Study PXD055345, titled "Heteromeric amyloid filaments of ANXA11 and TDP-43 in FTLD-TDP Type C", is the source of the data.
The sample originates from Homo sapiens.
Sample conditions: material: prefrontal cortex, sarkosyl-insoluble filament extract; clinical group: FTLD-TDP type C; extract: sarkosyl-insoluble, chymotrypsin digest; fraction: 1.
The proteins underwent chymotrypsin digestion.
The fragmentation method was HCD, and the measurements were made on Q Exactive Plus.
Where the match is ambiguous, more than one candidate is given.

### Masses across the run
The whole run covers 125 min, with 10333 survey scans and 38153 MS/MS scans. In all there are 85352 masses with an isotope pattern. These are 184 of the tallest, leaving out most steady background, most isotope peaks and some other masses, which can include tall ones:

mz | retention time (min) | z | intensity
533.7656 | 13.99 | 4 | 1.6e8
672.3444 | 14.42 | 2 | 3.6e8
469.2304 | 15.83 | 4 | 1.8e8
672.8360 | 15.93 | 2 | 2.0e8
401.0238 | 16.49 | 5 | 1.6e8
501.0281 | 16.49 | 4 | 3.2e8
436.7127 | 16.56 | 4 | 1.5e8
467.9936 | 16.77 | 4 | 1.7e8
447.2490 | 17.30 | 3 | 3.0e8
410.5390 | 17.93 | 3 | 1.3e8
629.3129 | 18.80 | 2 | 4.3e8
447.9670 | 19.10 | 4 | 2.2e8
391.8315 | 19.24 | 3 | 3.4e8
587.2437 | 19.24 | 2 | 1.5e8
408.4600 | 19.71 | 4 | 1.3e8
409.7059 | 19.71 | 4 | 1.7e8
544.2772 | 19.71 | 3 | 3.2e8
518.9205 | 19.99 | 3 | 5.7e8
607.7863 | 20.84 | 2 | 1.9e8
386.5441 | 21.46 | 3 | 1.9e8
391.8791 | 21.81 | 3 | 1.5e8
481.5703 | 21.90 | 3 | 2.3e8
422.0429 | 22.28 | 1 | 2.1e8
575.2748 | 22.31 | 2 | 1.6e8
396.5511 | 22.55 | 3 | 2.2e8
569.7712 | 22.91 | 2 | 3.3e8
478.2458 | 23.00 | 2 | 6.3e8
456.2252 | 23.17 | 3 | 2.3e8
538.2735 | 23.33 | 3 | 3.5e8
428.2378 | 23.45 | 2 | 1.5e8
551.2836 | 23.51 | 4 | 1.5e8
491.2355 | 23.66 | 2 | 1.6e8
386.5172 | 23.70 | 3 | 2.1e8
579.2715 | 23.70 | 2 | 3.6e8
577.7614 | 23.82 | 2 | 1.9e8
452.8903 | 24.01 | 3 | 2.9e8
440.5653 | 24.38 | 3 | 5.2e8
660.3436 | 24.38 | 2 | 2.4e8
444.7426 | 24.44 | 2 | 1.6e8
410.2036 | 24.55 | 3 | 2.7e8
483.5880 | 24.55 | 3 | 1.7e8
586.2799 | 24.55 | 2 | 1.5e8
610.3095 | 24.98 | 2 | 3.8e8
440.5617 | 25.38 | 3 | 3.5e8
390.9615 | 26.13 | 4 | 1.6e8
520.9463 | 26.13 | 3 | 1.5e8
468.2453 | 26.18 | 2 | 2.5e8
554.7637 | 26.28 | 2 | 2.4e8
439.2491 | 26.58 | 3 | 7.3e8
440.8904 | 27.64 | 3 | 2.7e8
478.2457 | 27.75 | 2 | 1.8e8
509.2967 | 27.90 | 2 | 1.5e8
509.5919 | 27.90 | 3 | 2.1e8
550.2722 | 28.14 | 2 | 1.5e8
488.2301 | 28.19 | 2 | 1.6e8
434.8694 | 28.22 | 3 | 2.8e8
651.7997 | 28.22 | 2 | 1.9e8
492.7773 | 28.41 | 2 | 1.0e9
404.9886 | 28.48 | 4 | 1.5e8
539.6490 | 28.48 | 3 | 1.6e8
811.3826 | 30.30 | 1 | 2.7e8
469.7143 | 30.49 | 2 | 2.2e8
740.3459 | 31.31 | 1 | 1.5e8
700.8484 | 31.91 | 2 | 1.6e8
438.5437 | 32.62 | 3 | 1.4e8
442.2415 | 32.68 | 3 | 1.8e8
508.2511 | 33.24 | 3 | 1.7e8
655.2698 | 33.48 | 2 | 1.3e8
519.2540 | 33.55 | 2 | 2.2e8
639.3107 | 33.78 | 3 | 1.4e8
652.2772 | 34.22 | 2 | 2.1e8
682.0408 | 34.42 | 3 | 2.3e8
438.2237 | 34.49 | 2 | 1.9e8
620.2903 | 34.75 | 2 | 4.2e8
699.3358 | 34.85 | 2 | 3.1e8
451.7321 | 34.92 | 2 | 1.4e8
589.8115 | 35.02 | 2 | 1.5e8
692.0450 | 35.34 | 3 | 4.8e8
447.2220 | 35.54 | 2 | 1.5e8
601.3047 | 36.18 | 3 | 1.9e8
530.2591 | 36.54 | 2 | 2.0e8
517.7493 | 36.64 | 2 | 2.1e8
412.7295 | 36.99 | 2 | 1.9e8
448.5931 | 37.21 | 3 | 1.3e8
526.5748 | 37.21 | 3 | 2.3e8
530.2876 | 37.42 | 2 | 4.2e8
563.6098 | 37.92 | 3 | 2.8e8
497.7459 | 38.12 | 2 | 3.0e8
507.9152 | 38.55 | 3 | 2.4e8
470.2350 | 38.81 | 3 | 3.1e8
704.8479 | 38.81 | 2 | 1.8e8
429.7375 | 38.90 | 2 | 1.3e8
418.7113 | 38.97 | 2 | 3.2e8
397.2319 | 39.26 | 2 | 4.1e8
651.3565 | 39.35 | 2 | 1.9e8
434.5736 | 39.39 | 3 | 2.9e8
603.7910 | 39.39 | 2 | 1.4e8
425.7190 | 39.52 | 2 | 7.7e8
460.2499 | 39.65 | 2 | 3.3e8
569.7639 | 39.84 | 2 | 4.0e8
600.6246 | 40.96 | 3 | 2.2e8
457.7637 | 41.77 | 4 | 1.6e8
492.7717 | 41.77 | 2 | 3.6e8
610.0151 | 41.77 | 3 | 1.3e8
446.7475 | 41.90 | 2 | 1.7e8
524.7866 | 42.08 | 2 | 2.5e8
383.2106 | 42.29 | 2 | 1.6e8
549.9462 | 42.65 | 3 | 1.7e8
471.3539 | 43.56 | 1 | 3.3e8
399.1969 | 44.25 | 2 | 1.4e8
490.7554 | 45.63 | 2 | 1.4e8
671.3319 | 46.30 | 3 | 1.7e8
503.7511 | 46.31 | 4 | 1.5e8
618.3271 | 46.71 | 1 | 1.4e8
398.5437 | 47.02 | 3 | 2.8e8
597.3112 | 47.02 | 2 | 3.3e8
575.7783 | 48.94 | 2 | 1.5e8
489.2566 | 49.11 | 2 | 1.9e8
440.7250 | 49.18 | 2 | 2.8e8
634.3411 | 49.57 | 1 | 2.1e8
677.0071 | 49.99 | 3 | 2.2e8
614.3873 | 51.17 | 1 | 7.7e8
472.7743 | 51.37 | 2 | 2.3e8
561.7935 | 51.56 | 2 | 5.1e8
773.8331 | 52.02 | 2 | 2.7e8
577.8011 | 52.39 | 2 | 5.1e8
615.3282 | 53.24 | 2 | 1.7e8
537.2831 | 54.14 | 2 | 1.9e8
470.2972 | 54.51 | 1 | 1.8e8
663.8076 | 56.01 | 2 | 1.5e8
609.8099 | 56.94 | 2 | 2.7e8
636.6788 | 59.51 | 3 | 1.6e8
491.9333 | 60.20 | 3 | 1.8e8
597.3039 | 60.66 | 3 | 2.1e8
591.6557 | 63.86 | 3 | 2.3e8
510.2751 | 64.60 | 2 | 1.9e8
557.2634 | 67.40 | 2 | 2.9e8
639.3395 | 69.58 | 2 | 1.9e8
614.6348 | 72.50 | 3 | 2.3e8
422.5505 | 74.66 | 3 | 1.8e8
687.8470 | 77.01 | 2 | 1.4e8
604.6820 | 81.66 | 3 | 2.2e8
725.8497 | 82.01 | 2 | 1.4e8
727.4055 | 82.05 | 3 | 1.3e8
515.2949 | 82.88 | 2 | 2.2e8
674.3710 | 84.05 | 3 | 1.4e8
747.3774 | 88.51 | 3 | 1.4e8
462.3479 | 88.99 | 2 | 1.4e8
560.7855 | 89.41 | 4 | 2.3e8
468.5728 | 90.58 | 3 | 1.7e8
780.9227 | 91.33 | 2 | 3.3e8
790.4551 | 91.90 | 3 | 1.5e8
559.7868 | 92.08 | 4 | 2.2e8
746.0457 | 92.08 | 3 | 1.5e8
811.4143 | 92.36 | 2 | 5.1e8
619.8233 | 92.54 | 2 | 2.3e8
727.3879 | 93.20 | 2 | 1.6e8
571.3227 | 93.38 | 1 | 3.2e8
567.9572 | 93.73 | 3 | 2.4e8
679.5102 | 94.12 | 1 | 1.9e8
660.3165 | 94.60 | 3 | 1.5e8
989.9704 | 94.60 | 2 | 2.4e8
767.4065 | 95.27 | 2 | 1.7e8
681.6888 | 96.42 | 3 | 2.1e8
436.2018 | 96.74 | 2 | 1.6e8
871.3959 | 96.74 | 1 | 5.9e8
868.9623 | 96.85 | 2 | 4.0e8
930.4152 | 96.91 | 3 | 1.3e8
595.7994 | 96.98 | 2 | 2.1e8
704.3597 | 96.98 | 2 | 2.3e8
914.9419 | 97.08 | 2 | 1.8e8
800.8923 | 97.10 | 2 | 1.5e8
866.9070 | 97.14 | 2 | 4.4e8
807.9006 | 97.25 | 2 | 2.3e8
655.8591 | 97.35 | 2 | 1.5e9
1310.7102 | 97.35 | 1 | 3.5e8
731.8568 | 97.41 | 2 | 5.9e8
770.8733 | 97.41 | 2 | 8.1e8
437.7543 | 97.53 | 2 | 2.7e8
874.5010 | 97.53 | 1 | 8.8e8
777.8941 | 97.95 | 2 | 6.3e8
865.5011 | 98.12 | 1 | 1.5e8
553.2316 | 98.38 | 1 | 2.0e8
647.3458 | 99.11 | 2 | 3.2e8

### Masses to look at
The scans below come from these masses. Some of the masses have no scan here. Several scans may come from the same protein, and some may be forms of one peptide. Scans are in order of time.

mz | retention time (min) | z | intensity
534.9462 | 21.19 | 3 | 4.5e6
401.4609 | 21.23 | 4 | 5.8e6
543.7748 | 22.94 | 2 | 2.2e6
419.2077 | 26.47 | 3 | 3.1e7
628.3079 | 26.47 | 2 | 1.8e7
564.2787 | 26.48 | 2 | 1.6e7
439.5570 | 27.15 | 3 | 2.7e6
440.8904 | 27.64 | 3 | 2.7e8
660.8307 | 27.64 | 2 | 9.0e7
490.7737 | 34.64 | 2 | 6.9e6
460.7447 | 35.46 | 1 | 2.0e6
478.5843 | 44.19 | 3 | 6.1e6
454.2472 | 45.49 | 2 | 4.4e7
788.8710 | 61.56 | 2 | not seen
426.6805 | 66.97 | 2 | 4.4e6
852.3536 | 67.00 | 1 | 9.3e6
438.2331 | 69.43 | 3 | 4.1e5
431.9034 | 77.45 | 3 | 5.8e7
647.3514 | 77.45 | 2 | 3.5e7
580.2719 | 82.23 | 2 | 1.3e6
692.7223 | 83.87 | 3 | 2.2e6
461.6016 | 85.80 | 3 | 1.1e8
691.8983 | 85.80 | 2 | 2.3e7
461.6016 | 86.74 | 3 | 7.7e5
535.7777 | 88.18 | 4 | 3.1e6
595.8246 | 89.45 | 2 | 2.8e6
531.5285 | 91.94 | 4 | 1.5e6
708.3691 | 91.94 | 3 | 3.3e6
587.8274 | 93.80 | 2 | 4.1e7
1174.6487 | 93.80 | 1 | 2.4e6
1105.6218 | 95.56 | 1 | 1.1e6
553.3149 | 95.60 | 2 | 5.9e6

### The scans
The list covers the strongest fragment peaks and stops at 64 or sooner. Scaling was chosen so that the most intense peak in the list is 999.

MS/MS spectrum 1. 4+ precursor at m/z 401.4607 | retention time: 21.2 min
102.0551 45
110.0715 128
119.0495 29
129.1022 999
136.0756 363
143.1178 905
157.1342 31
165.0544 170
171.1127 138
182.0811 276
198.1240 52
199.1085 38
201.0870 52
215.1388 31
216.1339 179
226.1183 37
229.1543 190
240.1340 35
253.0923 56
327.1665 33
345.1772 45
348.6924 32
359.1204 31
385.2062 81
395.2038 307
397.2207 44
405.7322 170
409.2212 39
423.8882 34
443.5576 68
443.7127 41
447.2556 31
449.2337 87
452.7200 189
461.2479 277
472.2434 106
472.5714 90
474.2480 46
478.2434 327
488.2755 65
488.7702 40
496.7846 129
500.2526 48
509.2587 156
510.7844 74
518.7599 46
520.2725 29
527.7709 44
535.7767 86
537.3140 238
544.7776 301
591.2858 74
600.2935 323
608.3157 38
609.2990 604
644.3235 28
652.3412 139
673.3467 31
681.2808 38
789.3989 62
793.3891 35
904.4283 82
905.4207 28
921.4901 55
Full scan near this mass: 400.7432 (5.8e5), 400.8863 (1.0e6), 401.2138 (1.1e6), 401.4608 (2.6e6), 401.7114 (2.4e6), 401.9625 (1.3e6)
Matched peaks:
182.08  y1
409.22  y3
537.31  y4
652.34  y5
789.40  y6
395.20  y6^2
904.43  y7
452.72  y7^2
509.26  y8^2
544.78  y9^2
609.30  y10^2
673.35  y11^2
449.23  y11^3
478.24  y12^3
171.11  b2
443.71  y7-H2O^2
500.25  y8-H2O^2
535.78  y9-H2O^2
600.29  y10-H2O^2
240.13  b3-H2O
143.12  a2
198.12  int(SK-H2O)
201.09  int(EA)
216.13  int(SK)
253.09  int(DH)
327.17  int(SKE-H2O)
345.18  int(SKE)
102.06  imm. E
110.07  imm. H
136.08  imm. Y
ID: GLSKEAIDHDKRAY
Match probability: 99%
Source protein: Ribosomal protein S6 kinase alpha-2 (RPS6KA2, Q15349)

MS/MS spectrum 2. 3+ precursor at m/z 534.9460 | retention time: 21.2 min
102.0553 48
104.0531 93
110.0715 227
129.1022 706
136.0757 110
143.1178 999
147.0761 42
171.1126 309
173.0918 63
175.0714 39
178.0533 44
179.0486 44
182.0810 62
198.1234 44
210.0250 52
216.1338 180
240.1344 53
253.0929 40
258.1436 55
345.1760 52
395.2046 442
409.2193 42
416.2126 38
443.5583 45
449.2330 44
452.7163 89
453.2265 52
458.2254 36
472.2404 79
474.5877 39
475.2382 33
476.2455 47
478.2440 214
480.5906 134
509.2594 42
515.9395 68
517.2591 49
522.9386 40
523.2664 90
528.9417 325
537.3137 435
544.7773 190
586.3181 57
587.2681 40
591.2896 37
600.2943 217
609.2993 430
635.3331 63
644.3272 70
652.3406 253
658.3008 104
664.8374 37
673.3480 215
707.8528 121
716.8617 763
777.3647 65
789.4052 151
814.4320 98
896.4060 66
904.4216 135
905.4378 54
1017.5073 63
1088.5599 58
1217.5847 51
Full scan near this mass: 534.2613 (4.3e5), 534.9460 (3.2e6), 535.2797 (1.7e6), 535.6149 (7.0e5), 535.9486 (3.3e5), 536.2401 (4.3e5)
The same neutral mass as scan 1, at another charge and at about the same time. Recurring here: that scan's y7, y7^2, y8^2, y9^2, y10^2, y11^2, y11^3 and y12^3.
Matched peaks:
182.08  y1
409.22  y3
537.31  y4
652.34  y5
789.41  y6
395.20  y6^2
904.42  y7
452.72  y7^2
1017.51  y8
509.26  y8^2
544.78  y9^2
1217.58  y10
609.30  y10^2
673.35  y11^2
449.23  y11^3
716.86  y12^2
478.24  y12^3
515.94  y13^3
171.11  b2
258.14  b3
586.32  b6
814.43  b8
476.25  b9^2
600.29  y10-H2O^2
664.84  y11-NH3^2
707.85  y12-H2O^2
240.13  b3-H2O
143.12  a2
528.94  precursor-H2O^3
198.12  int(SK-H2O)
216.13  int(SK)
253.09  int(DH)
345.18  int(SKE)
416.21  int(SKEA)
102.06  imm. E
110.07  imm. H
136.08  imm. Y
ID: GLSKEAIDHDKRAY
Match probability: 99%
Source protein: Ribosomal protein S6 kinase alpha-2 (RPS6KA2, Q15349)

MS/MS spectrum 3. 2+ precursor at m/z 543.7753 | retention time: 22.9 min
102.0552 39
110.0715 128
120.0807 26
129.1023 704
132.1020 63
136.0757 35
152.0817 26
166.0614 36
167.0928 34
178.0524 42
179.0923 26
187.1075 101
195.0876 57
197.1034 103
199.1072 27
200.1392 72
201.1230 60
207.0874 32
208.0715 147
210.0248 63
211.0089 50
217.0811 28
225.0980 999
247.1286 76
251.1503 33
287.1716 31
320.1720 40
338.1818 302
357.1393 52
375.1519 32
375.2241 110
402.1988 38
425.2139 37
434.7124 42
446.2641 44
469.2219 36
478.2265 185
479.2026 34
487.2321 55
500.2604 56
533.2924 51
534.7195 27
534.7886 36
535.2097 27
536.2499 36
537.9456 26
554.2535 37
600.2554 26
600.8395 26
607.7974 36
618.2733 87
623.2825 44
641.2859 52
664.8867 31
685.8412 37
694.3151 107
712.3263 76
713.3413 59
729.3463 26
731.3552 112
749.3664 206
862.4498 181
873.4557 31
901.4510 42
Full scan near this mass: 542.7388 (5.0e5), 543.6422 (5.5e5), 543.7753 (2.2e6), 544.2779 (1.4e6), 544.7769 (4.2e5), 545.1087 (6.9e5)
Matched peaks:
132.10  y1
247.13  y2
375.22  y3
446.26  y4
533.29  y5
749.37  y7
862.45  y8
500.26  y9^2
225.10  b2
338.18  b3
425.21  b4
554.25  b5
641.29  b6
712.33  b7
478.23  b9^2
731.36  y7-H2O
207.09  b2-H2O
320.17  b3-H2O
536.25  b5-H2O
623.28  b6-H2O
694.32  b7-H2O
469.22  b9-H2O^2
197.10  a2
200.14  int(AK)
201.12  int(IS)
217.08  int(SE)
251.15  int(HI)
287.17  int(SAK)
375.15  int(SESA)
402.20  int(SAKD)
102.06  imm. E
110.07  imm. H
ID: SHISESAKDL
Match probability: 99%
Source protein: Peripheral plasma membrane protein CASK (CASK, O14936)

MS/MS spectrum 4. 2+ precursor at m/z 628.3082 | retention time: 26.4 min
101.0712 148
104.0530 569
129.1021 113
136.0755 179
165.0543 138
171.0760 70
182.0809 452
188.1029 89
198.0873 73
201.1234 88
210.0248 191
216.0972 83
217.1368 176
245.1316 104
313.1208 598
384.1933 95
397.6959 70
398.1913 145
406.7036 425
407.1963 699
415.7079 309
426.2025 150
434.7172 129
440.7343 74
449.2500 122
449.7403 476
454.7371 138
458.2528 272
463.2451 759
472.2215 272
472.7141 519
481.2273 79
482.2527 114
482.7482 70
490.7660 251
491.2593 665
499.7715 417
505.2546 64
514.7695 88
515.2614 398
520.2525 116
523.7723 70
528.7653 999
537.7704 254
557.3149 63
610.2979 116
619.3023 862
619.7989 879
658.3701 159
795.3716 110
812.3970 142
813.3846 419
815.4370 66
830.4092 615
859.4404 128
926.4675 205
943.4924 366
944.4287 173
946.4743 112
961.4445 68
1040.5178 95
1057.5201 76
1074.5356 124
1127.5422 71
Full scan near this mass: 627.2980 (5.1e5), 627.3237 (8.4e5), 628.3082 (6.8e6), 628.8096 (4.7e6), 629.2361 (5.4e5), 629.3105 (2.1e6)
Matched peaks:
182.08  y1
313.12  y2
426.20  y3
1040.52  y9
1127.54  y10
216.10  b2
557.31  b5
830.41  b8
415.71  b8^2
943.49  b9
1074.54  b10
537.77  b10^2
198.09  b2-H2O
812.40  b8-H2O
813.38  b8-NH3
406.70  b8-H2O^2
407.20  b8-NH3^2
926.47  b9-NH3
463.25  b9-H2O^2
528.77  b10-H2O^2
101.07  a1
188.10  a2
619.30  precursor-H2O^2
619.80  precursor-NH3^2
217.14  int(IM-CO)
245.13  int(IM)
104.05  imm. M
136.08  imm. Y
ID: QSGRKGTDIMY
Match probability: 99%
Source protein: ADP/ATP translocase 2 (SLC25A5, P05141)

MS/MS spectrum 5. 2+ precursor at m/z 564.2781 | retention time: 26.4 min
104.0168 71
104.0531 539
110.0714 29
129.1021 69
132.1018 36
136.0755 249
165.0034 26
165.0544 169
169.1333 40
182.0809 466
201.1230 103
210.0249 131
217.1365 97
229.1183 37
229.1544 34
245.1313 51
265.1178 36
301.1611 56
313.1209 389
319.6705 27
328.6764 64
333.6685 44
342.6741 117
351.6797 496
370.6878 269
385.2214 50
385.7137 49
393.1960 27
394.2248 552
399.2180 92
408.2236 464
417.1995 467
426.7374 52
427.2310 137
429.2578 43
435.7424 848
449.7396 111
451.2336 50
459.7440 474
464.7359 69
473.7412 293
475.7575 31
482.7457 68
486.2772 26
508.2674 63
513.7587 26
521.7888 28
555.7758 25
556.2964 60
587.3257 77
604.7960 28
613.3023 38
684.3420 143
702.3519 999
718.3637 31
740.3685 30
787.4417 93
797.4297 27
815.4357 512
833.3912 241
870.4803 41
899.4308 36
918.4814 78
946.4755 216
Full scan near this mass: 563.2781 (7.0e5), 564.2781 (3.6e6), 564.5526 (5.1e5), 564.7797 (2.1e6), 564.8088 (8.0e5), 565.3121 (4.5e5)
Relative to scan 4, this peptide measures about 128.06 Da lighter. The two peak together, so the shorter may have broken off the longer in the ion source. The peaks in common include scan 4's y1 and y2. Shifted by that mass, divided by the ion's charge: scan 4's b5 to 429.26 (b4 here), b8 to 702.35 (b7 here), b8^2 to 351.68 (b7^2 here), b9 to 815.44 (b8 here), b10 to 946.48 (b9 here).
Matched peaks:
182.08  y1
313.12  y2
301.16  b3
429.26  b4
486.28  b5
587.33  b6
702.35  b7
351.68  b7^2
815.44  b8
408.22  b8^2
946.48  b9
473.74  b9^2
684.34  b7-H2O
342.67  b7-H2O^2
797.43  b8-H2O
399.22  b8-H2O^2
464.74  b9-H2O^2
787.44  a8
918.48  a9
201.12  int(DI-CO)
217.14  int(IM-CO)
229.12  int(DI)
245.13  int(IM)
104.05  imm. M
136.08  imm. Y
ID: SGRKGTDIMY
Match probability: 99%
Source protein: ADP/ATP translocase 2 (SLC25A5, P05141)

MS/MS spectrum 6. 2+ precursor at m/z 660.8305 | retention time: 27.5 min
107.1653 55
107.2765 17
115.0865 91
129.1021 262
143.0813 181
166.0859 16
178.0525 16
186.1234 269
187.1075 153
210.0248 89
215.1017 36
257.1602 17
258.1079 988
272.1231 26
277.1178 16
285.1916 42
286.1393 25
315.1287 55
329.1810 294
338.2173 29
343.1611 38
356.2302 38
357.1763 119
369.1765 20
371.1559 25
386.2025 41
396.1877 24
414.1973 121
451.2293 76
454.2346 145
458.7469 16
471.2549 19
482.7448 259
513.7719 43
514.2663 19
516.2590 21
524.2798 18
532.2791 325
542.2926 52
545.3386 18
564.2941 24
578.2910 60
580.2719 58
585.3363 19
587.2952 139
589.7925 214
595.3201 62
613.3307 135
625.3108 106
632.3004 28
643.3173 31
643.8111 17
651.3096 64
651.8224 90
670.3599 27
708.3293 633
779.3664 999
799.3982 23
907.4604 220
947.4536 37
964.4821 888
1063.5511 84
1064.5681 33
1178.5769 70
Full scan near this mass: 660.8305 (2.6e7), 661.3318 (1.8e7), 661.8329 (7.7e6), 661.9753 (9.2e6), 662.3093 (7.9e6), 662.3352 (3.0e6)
Matched peaks:
166.09  y1
451.23  y3
580.27  y4
651.31  y5
708.33  y6
779.37  y7
907.46  y8
454.23  y8^2
964.48  y9
482.74  y9^2
1063.55  y10
532.28  y10^2
1178.58  y11
589.79  y11^2
625.31  y12^2
143.08  b2
258.11  b3
357.18  b4
414.20  b5
542.29  b6
613.33  b7
513.77  b11^2
578.29  b12^2
277.12  y2-H2O
947.45  y9-NH3
396.19  b5-H2O
524.28  b6-H2O
595.32  b7-H2O
115.09  a2
329.18  a4
386.20  a5
585.34  a7
651.82  precursor-H2O^2
186.12  int(GK)
187.11  int(DV-CO)
215.10  int(DV)
257.16  int(GKA)
272.12  int(DVG)
285.19  int(VGK)
286.14  int(ADV)
343.16  int(ADVG)
356.23  int(VGKA)
ID: AADVGKAGAEREF
Match probability: 99%
Source protein: ADP/ATP translocase 2 (SLC25A5, P05141)

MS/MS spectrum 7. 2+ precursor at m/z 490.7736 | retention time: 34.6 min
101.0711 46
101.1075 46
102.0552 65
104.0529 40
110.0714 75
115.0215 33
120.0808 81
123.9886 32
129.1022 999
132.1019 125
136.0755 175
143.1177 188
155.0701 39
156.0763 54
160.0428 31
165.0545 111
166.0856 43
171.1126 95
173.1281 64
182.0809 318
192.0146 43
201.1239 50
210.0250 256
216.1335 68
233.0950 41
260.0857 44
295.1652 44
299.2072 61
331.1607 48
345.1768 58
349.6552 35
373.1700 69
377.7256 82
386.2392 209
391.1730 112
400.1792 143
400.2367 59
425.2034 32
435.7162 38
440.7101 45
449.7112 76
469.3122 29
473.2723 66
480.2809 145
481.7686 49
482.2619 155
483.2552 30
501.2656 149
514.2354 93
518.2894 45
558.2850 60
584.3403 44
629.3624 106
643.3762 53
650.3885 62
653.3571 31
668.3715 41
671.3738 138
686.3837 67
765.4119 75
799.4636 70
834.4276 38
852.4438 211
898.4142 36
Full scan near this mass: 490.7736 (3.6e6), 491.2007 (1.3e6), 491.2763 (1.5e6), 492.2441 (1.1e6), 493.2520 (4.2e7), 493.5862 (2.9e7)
Matched peaks:
182.08  y1
295.17  y2
480.28  y4
650.39  y6
765.41  y7
852.44  y8
216.13  b2
331.16  b3
501.27  b5
629.36  b6
686.38  b7
799.46  b8
400.24  b8^2
834.43  y8-H2O
483.26  b5-H2O
668.37  b7-H2O
101.11  a1
473.27  a5
481.77  precursor-H2O^2
482.26  precursor-NH3^2
260.09  int(SDG)
299.21  int(GIK)
373.17  int(SDGI)
136.08  imm. Y
ID: KSDGIKGLY
Match probability: 99%
Source protein: ADP/ATP translocase 2 (SLC25A5, P05141)

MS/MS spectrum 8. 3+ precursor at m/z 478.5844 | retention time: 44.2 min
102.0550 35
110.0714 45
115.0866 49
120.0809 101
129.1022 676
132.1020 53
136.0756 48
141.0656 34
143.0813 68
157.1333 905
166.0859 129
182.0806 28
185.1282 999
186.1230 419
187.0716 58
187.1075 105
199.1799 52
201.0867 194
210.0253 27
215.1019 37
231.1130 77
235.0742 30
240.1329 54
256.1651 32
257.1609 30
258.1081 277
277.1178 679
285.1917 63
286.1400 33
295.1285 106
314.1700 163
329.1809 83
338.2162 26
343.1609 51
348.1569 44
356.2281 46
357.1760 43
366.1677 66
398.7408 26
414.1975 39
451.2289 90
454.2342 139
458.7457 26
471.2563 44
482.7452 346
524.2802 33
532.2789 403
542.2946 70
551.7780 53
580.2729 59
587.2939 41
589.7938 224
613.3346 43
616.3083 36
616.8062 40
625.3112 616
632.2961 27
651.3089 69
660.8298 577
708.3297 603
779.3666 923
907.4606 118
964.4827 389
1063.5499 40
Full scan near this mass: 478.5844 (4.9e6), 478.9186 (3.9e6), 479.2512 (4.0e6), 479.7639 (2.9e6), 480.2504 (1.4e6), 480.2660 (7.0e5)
Relative to scan 6, the neutral mass is about 113.08 Da heavier. Recurring here: that scan's y8, y8^2, y9, y9^2, y10, y10^2, y11^2 and y12^2. Moved by the same mass: that scan's b2 to 256.17 (b3 here).
Matched peaks:
166.09  y1
295.13  y2
451.23  y3
580.27  y4
651.31  y5
708.33  y6
779.37  y7
907.46  y8
454.23  y8^2
964.48  y9
482.75  y9^2
1063.55  y10
532.28  y10^2
589.79  y11^2
625.31  y12^2
660.83  y13^2
185.13  b2
256.17  b3
277.12  y2-H2O
616.31  y12-H2O^2
157.13  a2
115.09  int(AA-CO)
143.08  int(AA)
186.12  int(GK)
187.07  int(AD)
187.11  int(DV-CO)
201.09  int(AE)
215.10  int(DV)
257.16  int(GKA)
258.11  int(AAD)
285.19  int(VGK)
286.14  int(ADV)
343.16  int(ADVG)
356.23  int(VGKA)
357.18  int(AADV)
102.06  imm. E
120.08  imm. F
616.81  y12-H2O^2 isotope
ID: LAADVGKAGAEREF
Match probability: 99%
Source protein: ADP/ATP translocase 2 (SLC25A5, P05141)

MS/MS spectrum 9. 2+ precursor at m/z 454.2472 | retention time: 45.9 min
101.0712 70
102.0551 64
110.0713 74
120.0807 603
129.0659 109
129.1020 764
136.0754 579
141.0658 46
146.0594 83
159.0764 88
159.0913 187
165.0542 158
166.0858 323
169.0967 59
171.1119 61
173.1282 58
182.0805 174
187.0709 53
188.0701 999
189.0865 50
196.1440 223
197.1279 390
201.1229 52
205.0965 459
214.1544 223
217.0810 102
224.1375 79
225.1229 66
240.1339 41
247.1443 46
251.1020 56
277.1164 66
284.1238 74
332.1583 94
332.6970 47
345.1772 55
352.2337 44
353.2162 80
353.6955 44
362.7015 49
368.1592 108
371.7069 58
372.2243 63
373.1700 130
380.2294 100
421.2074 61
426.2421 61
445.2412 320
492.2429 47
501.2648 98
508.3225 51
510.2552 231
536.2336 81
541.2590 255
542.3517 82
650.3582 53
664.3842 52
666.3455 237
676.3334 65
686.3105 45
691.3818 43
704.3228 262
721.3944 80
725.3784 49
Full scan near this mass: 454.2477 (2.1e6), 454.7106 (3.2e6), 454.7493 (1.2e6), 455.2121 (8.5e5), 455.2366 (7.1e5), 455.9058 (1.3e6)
Matched peaks: no ion series assigned
ID: unknown

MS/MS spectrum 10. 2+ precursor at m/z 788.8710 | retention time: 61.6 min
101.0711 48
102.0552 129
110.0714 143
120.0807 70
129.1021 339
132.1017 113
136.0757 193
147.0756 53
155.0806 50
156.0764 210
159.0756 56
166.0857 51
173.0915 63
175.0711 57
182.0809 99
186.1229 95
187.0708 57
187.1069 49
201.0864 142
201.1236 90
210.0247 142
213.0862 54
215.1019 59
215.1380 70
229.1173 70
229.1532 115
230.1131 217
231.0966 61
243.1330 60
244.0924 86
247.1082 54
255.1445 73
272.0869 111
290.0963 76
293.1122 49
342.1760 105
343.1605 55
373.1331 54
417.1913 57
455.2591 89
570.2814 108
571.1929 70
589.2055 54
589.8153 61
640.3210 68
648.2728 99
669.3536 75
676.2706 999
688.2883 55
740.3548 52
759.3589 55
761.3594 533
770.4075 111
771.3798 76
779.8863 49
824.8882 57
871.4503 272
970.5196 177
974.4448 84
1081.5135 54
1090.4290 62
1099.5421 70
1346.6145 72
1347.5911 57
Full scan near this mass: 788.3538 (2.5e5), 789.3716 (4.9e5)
Matched peaks:
156.08  y1
255.14  y2
342.18  y3
455.26  y4
570.28  y5
669.35  y6
770.41  y7
871.45  y8
970.52  y9
175.07  b2
290.10  b3
272.09  b3-H2O
589.21  b6-H2O
147.08  a2
102.06  imm. E
110.07  imm. H
ID: SSDSTEVTTVDLSVH
Match probability: 99%
Source protein: Intermembrane lipid transfer protein VPS13C (VPS13C, Q709C8)

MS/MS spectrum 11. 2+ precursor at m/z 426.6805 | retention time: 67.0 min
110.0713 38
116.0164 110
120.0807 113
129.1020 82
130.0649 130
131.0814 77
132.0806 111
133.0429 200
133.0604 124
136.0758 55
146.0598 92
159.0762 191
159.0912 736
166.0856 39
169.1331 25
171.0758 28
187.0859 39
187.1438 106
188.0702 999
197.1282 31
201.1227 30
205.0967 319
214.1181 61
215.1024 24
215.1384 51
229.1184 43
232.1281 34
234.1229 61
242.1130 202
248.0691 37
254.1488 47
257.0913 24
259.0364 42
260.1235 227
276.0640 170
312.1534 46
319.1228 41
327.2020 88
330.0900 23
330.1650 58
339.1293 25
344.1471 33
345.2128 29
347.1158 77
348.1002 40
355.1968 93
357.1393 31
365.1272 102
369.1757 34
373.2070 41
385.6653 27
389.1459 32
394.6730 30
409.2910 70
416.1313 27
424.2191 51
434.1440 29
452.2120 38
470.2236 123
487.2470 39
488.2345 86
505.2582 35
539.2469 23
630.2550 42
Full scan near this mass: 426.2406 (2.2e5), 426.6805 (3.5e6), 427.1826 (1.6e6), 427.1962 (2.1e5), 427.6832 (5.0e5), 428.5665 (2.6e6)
Matched peaks:
205.10  y1
365.13  y2
159.08  b2
260.12  b3
373.21  b4
488.23  b5
187.09  y1-H2O
347.12  y2-H2O
242.11  b3-H2O
355.20  b4-H2O
470.22  b5-H2O
630.26  b6-H2O
131.08  a2
232.13  a3
345.21  a4
312.15  int(TLD-H2O)
330.17  int(TLD)
389.15  int(LDC[+57.0215])
133.04  imm. C(cam)
159.09  imm. W
ID: TGTLDC[+57.0215]W
Match probability: 99%
Source protein: ADP/ATP translocase 2 (SLC25A5, P05141)

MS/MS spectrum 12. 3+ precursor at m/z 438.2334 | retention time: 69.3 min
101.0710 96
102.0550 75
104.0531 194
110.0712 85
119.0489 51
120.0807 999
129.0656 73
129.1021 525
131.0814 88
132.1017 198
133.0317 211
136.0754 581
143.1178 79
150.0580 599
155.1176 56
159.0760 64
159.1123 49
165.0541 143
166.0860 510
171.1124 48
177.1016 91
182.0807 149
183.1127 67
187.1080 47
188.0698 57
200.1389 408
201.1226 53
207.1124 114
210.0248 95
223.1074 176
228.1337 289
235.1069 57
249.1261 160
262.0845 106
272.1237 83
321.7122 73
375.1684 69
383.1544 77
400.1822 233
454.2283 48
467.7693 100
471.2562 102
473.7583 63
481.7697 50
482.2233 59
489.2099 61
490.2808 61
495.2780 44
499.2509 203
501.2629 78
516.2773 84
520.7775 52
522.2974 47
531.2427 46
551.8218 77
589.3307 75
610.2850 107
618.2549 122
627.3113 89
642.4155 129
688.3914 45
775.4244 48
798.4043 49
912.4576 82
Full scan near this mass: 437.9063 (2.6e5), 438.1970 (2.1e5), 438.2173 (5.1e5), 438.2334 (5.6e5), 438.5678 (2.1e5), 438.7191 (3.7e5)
Matched peaks:
166.09  y1
223.11  y2
627.31  y5
501.26  b5
481.77  b9^2
610.29  y5-NH3
101.07  imm. Q
120.08  imm. F
136.08  imm. Y
ID: KSDGIKGLYQGF
Match probability: 90%
Source protein: ADP/ATP translocase 2 (SLC25A5, P05141)

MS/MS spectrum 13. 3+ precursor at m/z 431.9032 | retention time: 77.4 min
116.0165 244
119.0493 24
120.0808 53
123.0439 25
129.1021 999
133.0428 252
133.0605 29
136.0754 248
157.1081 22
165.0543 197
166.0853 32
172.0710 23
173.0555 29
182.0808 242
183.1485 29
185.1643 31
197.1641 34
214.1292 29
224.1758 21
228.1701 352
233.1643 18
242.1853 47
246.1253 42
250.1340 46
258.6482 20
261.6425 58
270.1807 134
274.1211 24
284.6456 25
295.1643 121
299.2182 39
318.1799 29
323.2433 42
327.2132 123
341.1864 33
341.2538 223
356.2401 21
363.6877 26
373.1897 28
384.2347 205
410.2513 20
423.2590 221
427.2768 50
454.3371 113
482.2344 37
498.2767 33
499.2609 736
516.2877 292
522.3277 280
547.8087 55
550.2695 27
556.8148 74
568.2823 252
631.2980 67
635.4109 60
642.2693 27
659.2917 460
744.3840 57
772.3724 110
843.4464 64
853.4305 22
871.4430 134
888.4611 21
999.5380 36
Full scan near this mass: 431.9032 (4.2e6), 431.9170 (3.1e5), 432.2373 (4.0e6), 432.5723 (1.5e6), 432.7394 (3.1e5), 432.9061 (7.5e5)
Matched peaks:
182.08  y1
295.16  y2
423.26  y3
522.33  y4
635.41  y5
214.13  b2
327.21  b3
384.23  b4
499.26  b5
250.13  b5^2
659.29  b6
772.37  b7
871.44  b8
999.54  b9
556.81  b10^2
482.23  b5-NH3
642.27  b6-NH3
853.43  b8-H2O
547.81  b10-H2O^2
299.22  a3
356.24  a4
631.30  a6
744.38  a7
843.45  a8
173.06  int(GD)
228.17  int(VK)
242.19  int(KI)
246.13  int(C[+57.0215]L-CO)
274.12  int(C[+57.0215]L)
341.25  int(LVK)
373.19  int(C[+57.0215]LV)
454.34  int(LVKI)
133.04  imm. C(cam)
136.08  imm. Y
ID: RGLGDC[+57.0215]LVKIY
Match probability: 99%
Source protein: ADP/ATP translocase 2 (SLC25A5, P05141)

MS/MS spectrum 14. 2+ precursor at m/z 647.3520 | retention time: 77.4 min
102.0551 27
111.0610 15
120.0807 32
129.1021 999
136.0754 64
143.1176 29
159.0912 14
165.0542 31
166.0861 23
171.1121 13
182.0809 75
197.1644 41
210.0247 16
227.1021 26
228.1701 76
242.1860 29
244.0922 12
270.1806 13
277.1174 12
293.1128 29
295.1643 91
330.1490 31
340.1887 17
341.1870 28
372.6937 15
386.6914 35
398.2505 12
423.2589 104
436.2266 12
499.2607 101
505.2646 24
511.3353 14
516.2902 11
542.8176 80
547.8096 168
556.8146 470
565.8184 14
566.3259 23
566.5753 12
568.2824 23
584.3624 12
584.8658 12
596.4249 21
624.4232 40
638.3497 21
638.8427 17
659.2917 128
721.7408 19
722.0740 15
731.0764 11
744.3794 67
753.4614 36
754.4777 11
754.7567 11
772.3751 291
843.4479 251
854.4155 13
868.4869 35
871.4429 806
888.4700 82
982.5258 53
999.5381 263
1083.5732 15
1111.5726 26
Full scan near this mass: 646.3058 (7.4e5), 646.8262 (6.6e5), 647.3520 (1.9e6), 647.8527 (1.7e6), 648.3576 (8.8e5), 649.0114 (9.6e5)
The same neutral mass as scan 13, at another charge and at about the same time. The peaks in common include that scan's b6, b7, b8, b9, b10^2, y1, y2 and y3.
Matched peaks:
182.08  y1
295.16  y2
423.26  y3
499.26  b5
659.29  b6
330.15  b6^2
772.38  b7
386.69  b7^2
871.44  b8
436.23  b8^2
999.54  b9
556.81  b10^2
854.42  b8-NH3
547.81  b10-H2O^2
744.38  a7
843.45  a8
638.35  precursor-H2O^2
638.84  precursor-NH3^2
228.17  int(VK)
242.19  int(KI)
136.08  imm. Y
ID: RGLGDC[+57.0215]LVKIY
Match probability: 99%
Source protein: ADP/ATP translocase 2 (SLC25A5, P05141)
Likely interfering peptide: GLARLIEDNEY [z=2] - b2 171.11, b4 398.25, b5 511.34, b7 753.46, b8 868.49, b9 982.53, b10 1111.57

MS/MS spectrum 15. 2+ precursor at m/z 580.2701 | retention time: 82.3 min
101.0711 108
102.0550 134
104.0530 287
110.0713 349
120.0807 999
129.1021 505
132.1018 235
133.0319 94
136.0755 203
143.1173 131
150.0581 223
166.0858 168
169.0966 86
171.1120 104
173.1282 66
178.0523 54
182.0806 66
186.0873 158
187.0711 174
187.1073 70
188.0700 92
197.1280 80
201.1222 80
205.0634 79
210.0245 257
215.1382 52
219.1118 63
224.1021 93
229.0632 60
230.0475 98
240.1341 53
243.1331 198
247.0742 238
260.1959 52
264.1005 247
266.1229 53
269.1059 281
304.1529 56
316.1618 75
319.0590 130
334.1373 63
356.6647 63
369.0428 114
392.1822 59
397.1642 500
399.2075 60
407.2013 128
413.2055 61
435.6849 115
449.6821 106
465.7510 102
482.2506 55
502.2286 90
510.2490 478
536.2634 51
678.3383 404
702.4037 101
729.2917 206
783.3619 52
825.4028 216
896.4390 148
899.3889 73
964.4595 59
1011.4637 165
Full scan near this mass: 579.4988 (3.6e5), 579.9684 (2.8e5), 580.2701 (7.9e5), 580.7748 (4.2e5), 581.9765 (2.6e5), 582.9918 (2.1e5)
Matched peaks:
150.06  y1
264.10  y2
269.11  b2
397.16  b3
510.25  b4
304.15  b5^2
678.34  b6
825.40  b7
413.21  b7^2
896.44  b8
247.07  y2-NH3
1011.46  y9-NH3
482.25  a4
169.10  int(PA)
186.09  int(AN)
219.11  int(AF)
266.12  int(HQ)
316.16  int(PAF)
101.07  imm. Q
104.05  imm. M
110.07  imm. H
120.08  imm. F
ID: MHQLPAFANM
Match probability: 90%

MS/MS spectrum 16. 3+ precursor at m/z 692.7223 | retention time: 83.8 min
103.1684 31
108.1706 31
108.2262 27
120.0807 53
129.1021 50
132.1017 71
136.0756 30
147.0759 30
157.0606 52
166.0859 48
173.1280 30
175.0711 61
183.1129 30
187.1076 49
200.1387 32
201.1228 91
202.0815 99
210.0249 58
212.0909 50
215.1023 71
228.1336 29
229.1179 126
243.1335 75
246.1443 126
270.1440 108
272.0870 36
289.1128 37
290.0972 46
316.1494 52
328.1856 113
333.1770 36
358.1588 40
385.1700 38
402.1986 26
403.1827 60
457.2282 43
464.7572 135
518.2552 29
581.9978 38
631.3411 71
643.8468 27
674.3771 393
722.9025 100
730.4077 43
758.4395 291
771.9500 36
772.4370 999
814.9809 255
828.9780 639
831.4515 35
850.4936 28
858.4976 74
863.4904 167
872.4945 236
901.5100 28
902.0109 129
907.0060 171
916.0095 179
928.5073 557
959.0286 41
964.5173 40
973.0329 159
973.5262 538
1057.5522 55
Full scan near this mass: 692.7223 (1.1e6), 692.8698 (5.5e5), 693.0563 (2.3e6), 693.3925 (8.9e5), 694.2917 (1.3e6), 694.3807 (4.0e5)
Matched peaks:
132.10  y1
246.14  y2
333.18  y3
674.38  b12^2
722.90  b13^2
772.44  b14^2
828.98  b15^2
872.49  b16^2
916.01  b17^2
973.03  b18^2
228.13  y2-H2O
229.12  y2-NH3
316.15  y3-NH3
402.20  y4-H2O
403.18  y4-NH3
863.49  b16-H2O^2
907.01  b17-H2O^2
964.52  b18-NH3^2
147.08  int(SS-CO)
157.06  int(SS-H2O)
173.13  int(LS-CO)
175.07  int(SS)
183.11  int(LS-H2O)
201.12  int(LS)
202.08  int(SN)
243.13  int(LE)
289.11  int(SSN)
ID: ALNRTPQAPRLEPVLSSNL
Match probability: 90%
Source protein: Ribosomal protein S6 kinase alpha-2 (RPS6KA2, Q15349)

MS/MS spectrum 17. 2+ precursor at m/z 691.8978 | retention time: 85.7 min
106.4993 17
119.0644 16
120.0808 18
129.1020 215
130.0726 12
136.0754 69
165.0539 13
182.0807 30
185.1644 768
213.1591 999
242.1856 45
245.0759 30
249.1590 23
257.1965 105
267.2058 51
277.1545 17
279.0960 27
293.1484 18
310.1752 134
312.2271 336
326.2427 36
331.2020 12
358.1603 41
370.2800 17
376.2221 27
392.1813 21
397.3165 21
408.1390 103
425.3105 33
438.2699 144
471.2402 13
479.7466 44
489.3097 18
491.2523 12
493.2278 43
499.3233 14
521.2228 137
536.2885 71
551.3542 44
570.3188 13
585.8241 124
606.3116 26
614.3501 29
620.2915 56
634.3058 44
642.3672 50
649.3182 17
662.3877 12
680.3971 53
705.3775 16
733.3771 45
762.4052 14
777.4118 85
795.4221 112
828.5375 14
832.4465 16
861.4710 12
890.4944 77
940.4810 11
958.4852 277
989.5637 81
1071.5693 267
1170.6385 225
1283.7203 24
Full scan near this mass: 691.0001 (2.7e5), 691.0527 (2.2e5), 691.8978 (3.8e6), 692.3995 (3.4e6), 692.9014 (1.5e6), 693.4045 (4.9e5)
Matched peaks:
182.08  y1
310.18  y2
438.27  y3
551.35  y4
680.40  y5
795.42  y6
958.49  y7
479.75  y7^2
1071.57  y8
536.29  y8^2
1170.64  y9
585.82  y9^2
1283.72  y10
642.37  y10^2
213.16  b2
312.23  b3
425.31  b4
832.45  b7
293.15  y2-NH3
662.39  y5-H2O
777.41  y6-H2O
940.48  y7-H2O
185.16  a2
397.32  a4
242.19  int(IK)
245.08  int(DE)
249.16  int(LY-CO)
257.20  int(KK)
277.15  int(LY)
279.10  int(YD)
326.24  int(LVL)
358.16  int(DEI)
370.28  int(IKK)
376.22  int(VLY)
392.18  int(LYD)
408.14  int(YDE)
489.31  int(LVLY)
491.25  int(VLYD)
499.32  int(EIKK)
521.22  int(LYDE)
136.08  imm. Y
ID: VLVLYDEIKKY
Match probability: 99%
Source protein: ADP/ATP translocase 2 (SLC25A5, P05141) (or a close relative)

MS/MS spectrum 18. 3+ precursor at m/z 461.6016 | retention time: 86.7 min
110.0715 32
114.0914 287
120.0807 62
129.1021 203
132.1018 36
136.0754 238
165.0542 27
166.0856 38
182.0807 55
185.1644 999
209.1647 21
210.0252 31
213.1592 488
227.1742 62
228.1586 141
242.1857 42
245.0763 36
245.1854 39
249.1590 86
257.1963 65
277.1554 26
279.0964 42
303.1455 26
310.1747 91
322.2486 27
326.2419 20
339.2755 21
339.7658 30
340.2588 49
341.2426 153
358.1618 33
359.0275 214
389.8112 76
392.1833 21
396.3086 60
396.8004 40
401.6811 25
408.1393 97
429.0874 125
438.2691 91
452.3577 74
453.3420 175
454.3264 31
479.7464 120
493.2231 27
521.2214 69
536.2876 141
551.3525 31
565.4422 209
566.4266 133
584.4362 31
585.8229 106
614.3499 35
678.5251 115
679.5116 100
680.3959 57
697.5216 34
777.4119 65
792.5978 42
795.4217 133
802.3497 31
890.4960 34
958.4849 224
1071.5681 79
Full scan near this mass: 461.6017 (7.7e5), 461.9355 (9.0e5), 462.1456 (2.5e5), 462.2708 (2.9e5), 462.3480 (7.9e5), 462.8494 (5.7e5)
The same neutral mass as scan 17, at another charge. Shared peaks include scan 17's y4, y5, y6, y7, y7^2, y8, y8^2 and y9^2.
Matched peaks:
182.08  y1
310.17  y2
438.27  y3
551.35  y4
680.40  y5
795.42  y6
958.48  y7
479.75  y7^2
1071.57  y8
536.29  y8^2
585.82  y9^2
213.16  b2
777.41  y6-H2O
185.16  a2
242.19  int(IK)
245.08  int(DE)
249.16  int(LY-CO)
257.20  int(KK)
277.16  int(LY)
279.10  int(YD)
326.24  int(LVL)
358.16  int(DEI)
392.18  int(LYD)
408.14  int(YDE)
521.22  int(LYDE)
136.08  imm. Y
ID: VLVLYDEIKKY
Match probability: 99%
Source protein: ADP/ATP translocase 2 (SLC25A5, P05141) (or a close relative)

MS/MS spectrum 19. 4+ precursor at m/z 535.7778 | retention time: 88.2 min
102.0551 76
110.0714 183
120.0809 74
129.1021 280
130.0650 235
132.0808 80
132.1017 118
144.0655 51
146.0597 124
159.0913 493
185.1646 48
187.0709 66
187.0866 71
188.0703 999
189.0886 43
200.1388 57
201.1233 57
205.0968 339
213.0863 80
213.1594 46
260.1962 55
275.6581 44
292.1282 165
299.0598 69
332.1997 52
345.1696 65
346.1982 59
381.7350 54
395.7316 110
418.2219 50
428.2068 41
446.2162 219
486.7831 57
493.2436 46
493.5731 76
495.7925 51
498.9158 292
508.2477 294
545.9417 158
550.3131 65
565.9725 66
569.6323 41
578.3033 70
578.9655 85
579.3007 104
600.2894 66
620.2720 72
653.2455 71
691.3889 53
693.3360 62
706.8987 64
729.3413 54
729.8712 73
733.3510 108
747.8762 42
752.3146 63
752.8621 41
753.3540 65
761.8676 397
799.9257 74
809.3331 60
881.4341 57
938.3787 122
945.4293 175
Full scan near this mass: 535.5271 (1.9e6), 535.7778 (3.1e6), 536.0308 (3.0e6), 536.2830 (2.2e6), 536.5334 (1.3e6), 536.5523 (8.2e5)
Matched peaks:
205.10  y1
292.13  y2
620.27  b6
733.35  b7
945.43  b9
693.34  b13^2
761.87  b14^2
508.25  b14^3
545.94  b15^3
578.97  b16^3
187.09  y1-H2O
881.43  b9-CH4SO
752.86  b14-H2O^2
753.35  b14-NH3^2
189.09  a2
578.30  int(PKNTH)
691.39  int(PKNTHI)
110.07  imm. H
159.09  imm. W
579.30  b16^3 isotope
ID: DTAKGM[+15.9949]LPDPKNTHIVISW as its M+1 isotope
Match probability: 99%
Source protein: ADP/ATP translocase 2 (SLC25A5, P05141)

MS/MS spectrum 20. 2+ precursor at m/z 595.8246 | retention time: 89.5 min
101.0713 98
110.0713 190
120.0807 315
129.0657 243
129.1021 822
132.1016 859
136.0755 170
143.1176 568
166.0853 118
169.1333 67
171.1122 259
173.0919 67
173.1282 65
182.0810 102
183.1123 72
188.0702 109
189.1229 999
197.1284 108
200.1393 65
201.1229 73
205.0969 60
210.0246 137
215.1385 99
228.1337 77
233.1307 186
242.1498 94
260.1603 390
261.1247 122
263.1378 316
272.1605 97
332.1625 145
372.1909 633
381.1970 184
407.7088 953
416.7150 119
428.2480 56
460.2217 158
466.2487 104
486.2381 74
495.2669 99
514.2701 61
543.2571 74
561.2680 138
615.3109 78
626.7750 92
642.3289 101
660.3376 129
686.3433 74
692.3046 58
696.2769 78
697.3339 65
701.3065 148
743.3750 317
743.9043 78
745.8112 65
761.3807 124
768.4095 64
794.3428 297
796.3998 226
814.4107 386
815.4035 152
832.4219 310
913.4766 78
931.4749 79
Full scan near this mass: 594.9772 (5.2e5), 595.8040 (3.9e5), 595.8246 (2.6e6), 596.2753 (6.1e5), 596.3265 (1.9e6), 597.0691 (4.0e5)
Matched peaks:
132.10  y1
189.12  y2
260.16  y3
261.12  b2
332.16  b3
460.22  b4
561.27  b5
660.34  b6
761.38  b7
832.42  b8
171.11  y2-H2O
242.15  y3-H2O
197.13  b2-CH4SO
543.26  b5-H2O
642.33  b6-H2O
743.38  b7-H2O
814.41  b8-H2O
913.48  b9-H2O
233.13  a2
228.13  int(VAG)
272.16  int(VTA)
101.07  imm. Q
ID: M[+15.9949]IAQTVTAVAGL
Match probability: 99%
Source protein: ADP/ATP translocase 2 (SLC25A5, P05141)

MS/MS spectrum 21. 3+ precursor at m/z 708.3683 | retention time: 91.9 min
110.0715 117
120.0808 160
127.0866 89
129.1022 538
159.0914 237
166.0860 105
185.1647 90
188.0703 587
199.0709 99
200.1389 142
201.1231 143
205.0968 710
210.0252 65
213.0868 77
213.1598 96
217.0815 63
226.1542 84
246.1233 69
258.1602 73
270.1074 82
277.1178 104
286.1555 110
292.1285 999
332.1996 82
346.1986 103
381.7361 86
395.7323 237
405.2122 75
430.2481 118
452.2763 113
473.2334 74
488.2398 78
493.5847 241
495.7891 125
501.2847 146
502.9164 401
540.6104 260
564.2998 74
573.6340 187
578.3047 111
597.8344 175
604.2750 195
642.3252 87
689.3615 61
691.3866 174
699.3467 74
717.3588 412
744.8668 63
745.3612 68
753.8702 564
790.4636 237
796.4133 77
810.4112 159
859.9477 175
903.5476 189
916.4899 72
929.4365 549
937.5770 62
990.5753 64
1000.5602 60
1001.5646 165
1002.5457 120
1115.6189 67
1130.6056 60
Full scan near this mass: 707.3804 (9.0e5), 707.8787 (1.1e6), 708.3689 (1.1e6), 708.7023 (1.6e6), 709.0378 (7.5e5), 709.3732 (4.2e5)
Matched peaks:
205.10  y1
292.13  y2
405.21  y3
597.83  y10^2
217.08  b2
473.23  b5
604.28  b6
717.36  b7
929.44  b9
753.87  b14^2
810.41  b15^2
859.95  b16^2
916.49  b17^2
199.07  b2-H2O
270.11  b3-H2O
699.35  b7-H2O
744.87  b14-H2O^2
745.36  b14-NH3^2
689.36  a7
185.16  int(IV-CO)
200.14  int(AK)
201.12  int(IS)
213.09  int(PD)
213.16  int(IV)
226.15  int(PK)
430.25  int(KGML)
578.30  int(PKNTH)
691.39  int(PKNTHI)
110.07  imm. H
159.09  imm. W
ID: DTAKGMLPDPKNTHIVISW
Match probability: 99%
Source protein: ADP/ATP translocase 2 (SLC25A5, P05141)

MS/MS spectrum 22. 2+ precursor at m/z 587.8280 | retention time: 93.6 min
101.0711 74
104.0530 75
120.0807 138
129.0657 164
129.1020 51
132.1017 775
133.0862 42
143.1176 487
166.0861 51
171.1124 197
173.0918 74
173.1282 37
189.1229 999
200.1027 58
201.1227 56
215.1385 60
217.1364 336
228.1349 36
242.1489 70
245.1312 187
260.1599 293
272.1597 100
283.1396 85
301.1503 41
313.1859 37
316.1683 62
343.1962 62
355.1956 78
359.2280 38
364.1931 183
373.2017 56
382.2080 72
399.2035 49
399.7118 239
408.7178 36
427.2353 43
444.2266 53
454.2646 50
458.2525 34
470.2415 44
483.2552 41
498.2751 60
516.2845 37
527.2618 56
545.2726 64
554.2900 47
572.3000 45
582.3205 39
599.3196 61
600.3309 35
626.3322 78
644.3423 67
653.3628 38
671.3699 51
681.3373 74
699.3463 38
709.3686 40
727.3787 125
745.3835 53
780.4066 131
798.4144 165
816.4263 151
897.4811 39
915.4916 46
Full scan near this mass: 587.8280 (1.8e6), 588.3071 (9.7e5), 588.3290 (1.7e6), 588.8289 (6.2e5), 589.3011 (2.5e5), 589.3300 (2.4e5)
Compared with scan 20, the neutral mass is about 15.99 Da lighter. Shared peaks include scan 20's y1, y2 and y3. Shifted by that mass: that scan's b2 to 245.13, b3 to 316.17, b4 to 444.23, b5 to 545.27, b6 to 644.34.
Matched peaks:
132.10  y1
189.12  y2
260.16  y3
359.23  y4
245.13  b2
316.17  b3
444.23  b4
545.27  b5
644.34  b6
745.38  b7
816.43  b8
915.49  b9
171.11  y2-H2O
242.15  y3-H2O
527.26  b5-H2O
626.33  b6-H2O
727.38  b7-H2O
798.41  b8-H2O
897.48  b9-H2O
217.14  a2
129.07  int(AG)
173.09  int(TA)
173.13  int(TV-CO)
200.10  int(AQ)
201.12  int(TV)
228.13  int(VAG)
272.16  int(VTA)
283.14  int(AQT-H2O)
301.15  int(AQT)
313.19  int(IAQ)
343.20  int(TAVA)
101.07  imm. Q
104.05  imm. M
ID: MIAQTVTAVAGL
Match probability: 99%
Source protein: ADP/ATP translocase 2 (SLC25A5, P05141)

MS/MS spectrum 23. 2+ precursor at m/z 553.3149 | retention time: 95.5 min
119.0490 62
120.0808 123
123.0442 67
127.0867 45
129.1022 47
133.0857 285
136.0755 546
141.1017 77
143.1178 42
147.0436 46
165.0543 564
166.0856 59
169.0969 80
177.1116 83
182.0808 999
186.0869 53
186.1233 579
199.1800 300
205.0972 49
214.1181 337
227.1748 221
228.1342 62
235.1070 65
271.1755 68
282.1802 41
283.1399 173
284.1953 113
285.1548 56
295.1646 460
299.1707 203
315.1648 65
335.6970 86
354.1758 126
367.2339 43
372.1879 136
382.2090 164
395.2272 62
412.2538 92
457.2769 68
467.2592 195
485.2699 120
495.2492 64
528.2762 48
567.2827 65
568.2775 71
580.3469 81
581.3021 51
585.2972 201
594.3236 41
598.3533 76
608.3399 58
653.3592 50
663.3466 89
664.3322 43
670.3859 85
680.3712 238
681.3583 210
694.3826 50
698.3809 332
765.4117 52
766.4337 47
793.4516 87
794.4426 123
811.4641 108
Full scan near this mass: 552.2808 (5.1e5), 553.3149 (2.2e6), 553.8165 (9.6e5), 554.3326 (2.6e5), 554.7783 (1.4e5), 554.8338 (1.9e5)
Matched peaks:
182.08  y1
295.16  y2
214.12  b2
528.28  b5
585.30  b6
698.38  b7
811.46  b8
283.14  b3-H2O
382.21  b4-H2O
567.28  b6-H2O
680.37  b7-H2O
681.36  b7-NH3
793.45  b8-H2O
794.44  b8-NH3
186.12  a2
670.39  a7
186.09  int(QG)
199.18  int(II-CO)
227.17  int(II)
228.13  int(VQ)
284.20  int(GII)
285.15  int(VQG)
299.17  int(QGI)
315.16  int(SVQ)
372.19  int(SVQG)
412.25  int(QGII)
136.08  imm. Y
ID: NVSVQGIIIY
Match probability: 98%
Source protein: ADP/ATP translocase 2 (SLC25A5, P05141) (or a close relative)

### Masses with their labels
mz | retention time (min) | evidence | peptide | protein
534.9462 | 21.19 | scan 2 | GLSKEAIDHDKRAY | RPS6KA2
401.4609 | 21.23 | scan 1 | GLSKEAIDHDKRAY | RPS6KA2
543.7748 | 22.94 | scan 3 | SHISESAKDL | CASK
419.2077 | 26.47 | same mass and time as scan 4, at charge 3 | QSGRKGTDIMY | SLC25A5
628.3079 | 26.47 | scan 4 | QSGRKGTDIMY | SLC25A5
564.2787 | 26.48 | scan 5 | SGRKGTDIMY | SLC25A5
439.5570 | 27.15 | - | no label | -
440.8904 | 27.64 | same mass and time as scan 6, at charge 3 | AADVGKAGAEREF | SLC25A5
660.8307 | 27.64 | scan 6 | AADVGKAGAEREF | SLC25A5
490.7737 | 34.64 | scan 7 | KSDGIKGLY | SLC25A5
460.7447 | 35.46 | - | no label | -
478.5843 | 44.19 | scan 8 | LAADVGKAGAEREF | SLC25A5
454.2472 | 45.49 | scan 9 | no label | -
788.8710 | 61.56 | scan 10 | SSDSTEVTTVDLSVH | VPS13C
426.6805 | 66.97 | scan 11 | TGTLDC[+57.0215]W | SLC25A5
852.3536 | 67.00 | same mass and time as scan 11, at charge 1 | TGTLDC[+57.0215]W | SLC25A5
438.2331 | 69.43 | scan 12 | KSDGIKGLYQGF | SLC25A5
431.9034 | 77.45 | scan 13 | RGLGDC[+57.0215]LVKIY | SLC25A5
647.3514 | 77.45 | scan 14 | RGLGDC[+57.0215]LVKIY | SLC25A5
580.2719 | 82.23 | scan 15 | MHQLPAFANM | -
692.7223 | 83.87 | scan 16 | ALNRTPQAPRLEPVLSSNL | RPS6KA2
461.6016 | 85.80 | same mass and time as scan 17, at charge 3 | VLVLYDEIKKY | SLC25A5 (or a close relative)
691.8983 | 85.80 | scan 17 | VLVLYDEIKKY | SLC25A5 (or a close relative)
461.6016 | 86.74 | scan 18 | VLVLYDEIKKY | SLC25A5 (or a close relative)
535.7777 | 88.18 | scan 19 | DTAKGM[+15.9949]LPDPKNTHIVISW as its M+1 isotope | SLC25A5
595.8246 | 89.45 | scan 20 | M[+15.9949]IAQTVTAVAGL | SLC25A5
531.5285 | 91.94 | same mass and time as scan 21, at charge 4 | DTAKGMLPDPKNTHIVISW | SLC25A5
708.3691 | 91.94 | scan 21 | DTAKGMLPDPKNTHIVISW | SLC25A5
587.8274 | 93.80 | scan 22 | MIAQTVTAVAGL | SLC25A5
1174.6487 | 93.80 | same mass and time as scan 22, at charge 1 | MIAQTVTAVAGL | SLC25A5
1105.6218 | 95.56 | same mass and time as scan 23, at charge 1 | NVSVQGIIIY | SLC25A5 (or a close relative)
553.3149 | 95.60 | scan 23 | NVSVQGIIIY | SLC25A5 (or a close relative)

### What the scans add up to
- Scans 1, 2 and 16: 2 peptides of Ribosomal protein S6 kinase alpha-2 (RPS6KA2, Q15349). These scans cover residues 204-217 and 701-719 of its 733 residues.
- Scans 4, 5, 6, 7, 8, 11, 12, 13, 14, 17, 18, 19, 20, 21, 22 and 23: 12 peptides of ADP/ATP translocase 2 (SLC25A5, P05141). These scans cover residues 141-187, 196-226, 241-258 and 287-297 of its 298 residues. 2 of the peptides could also come from a close relative.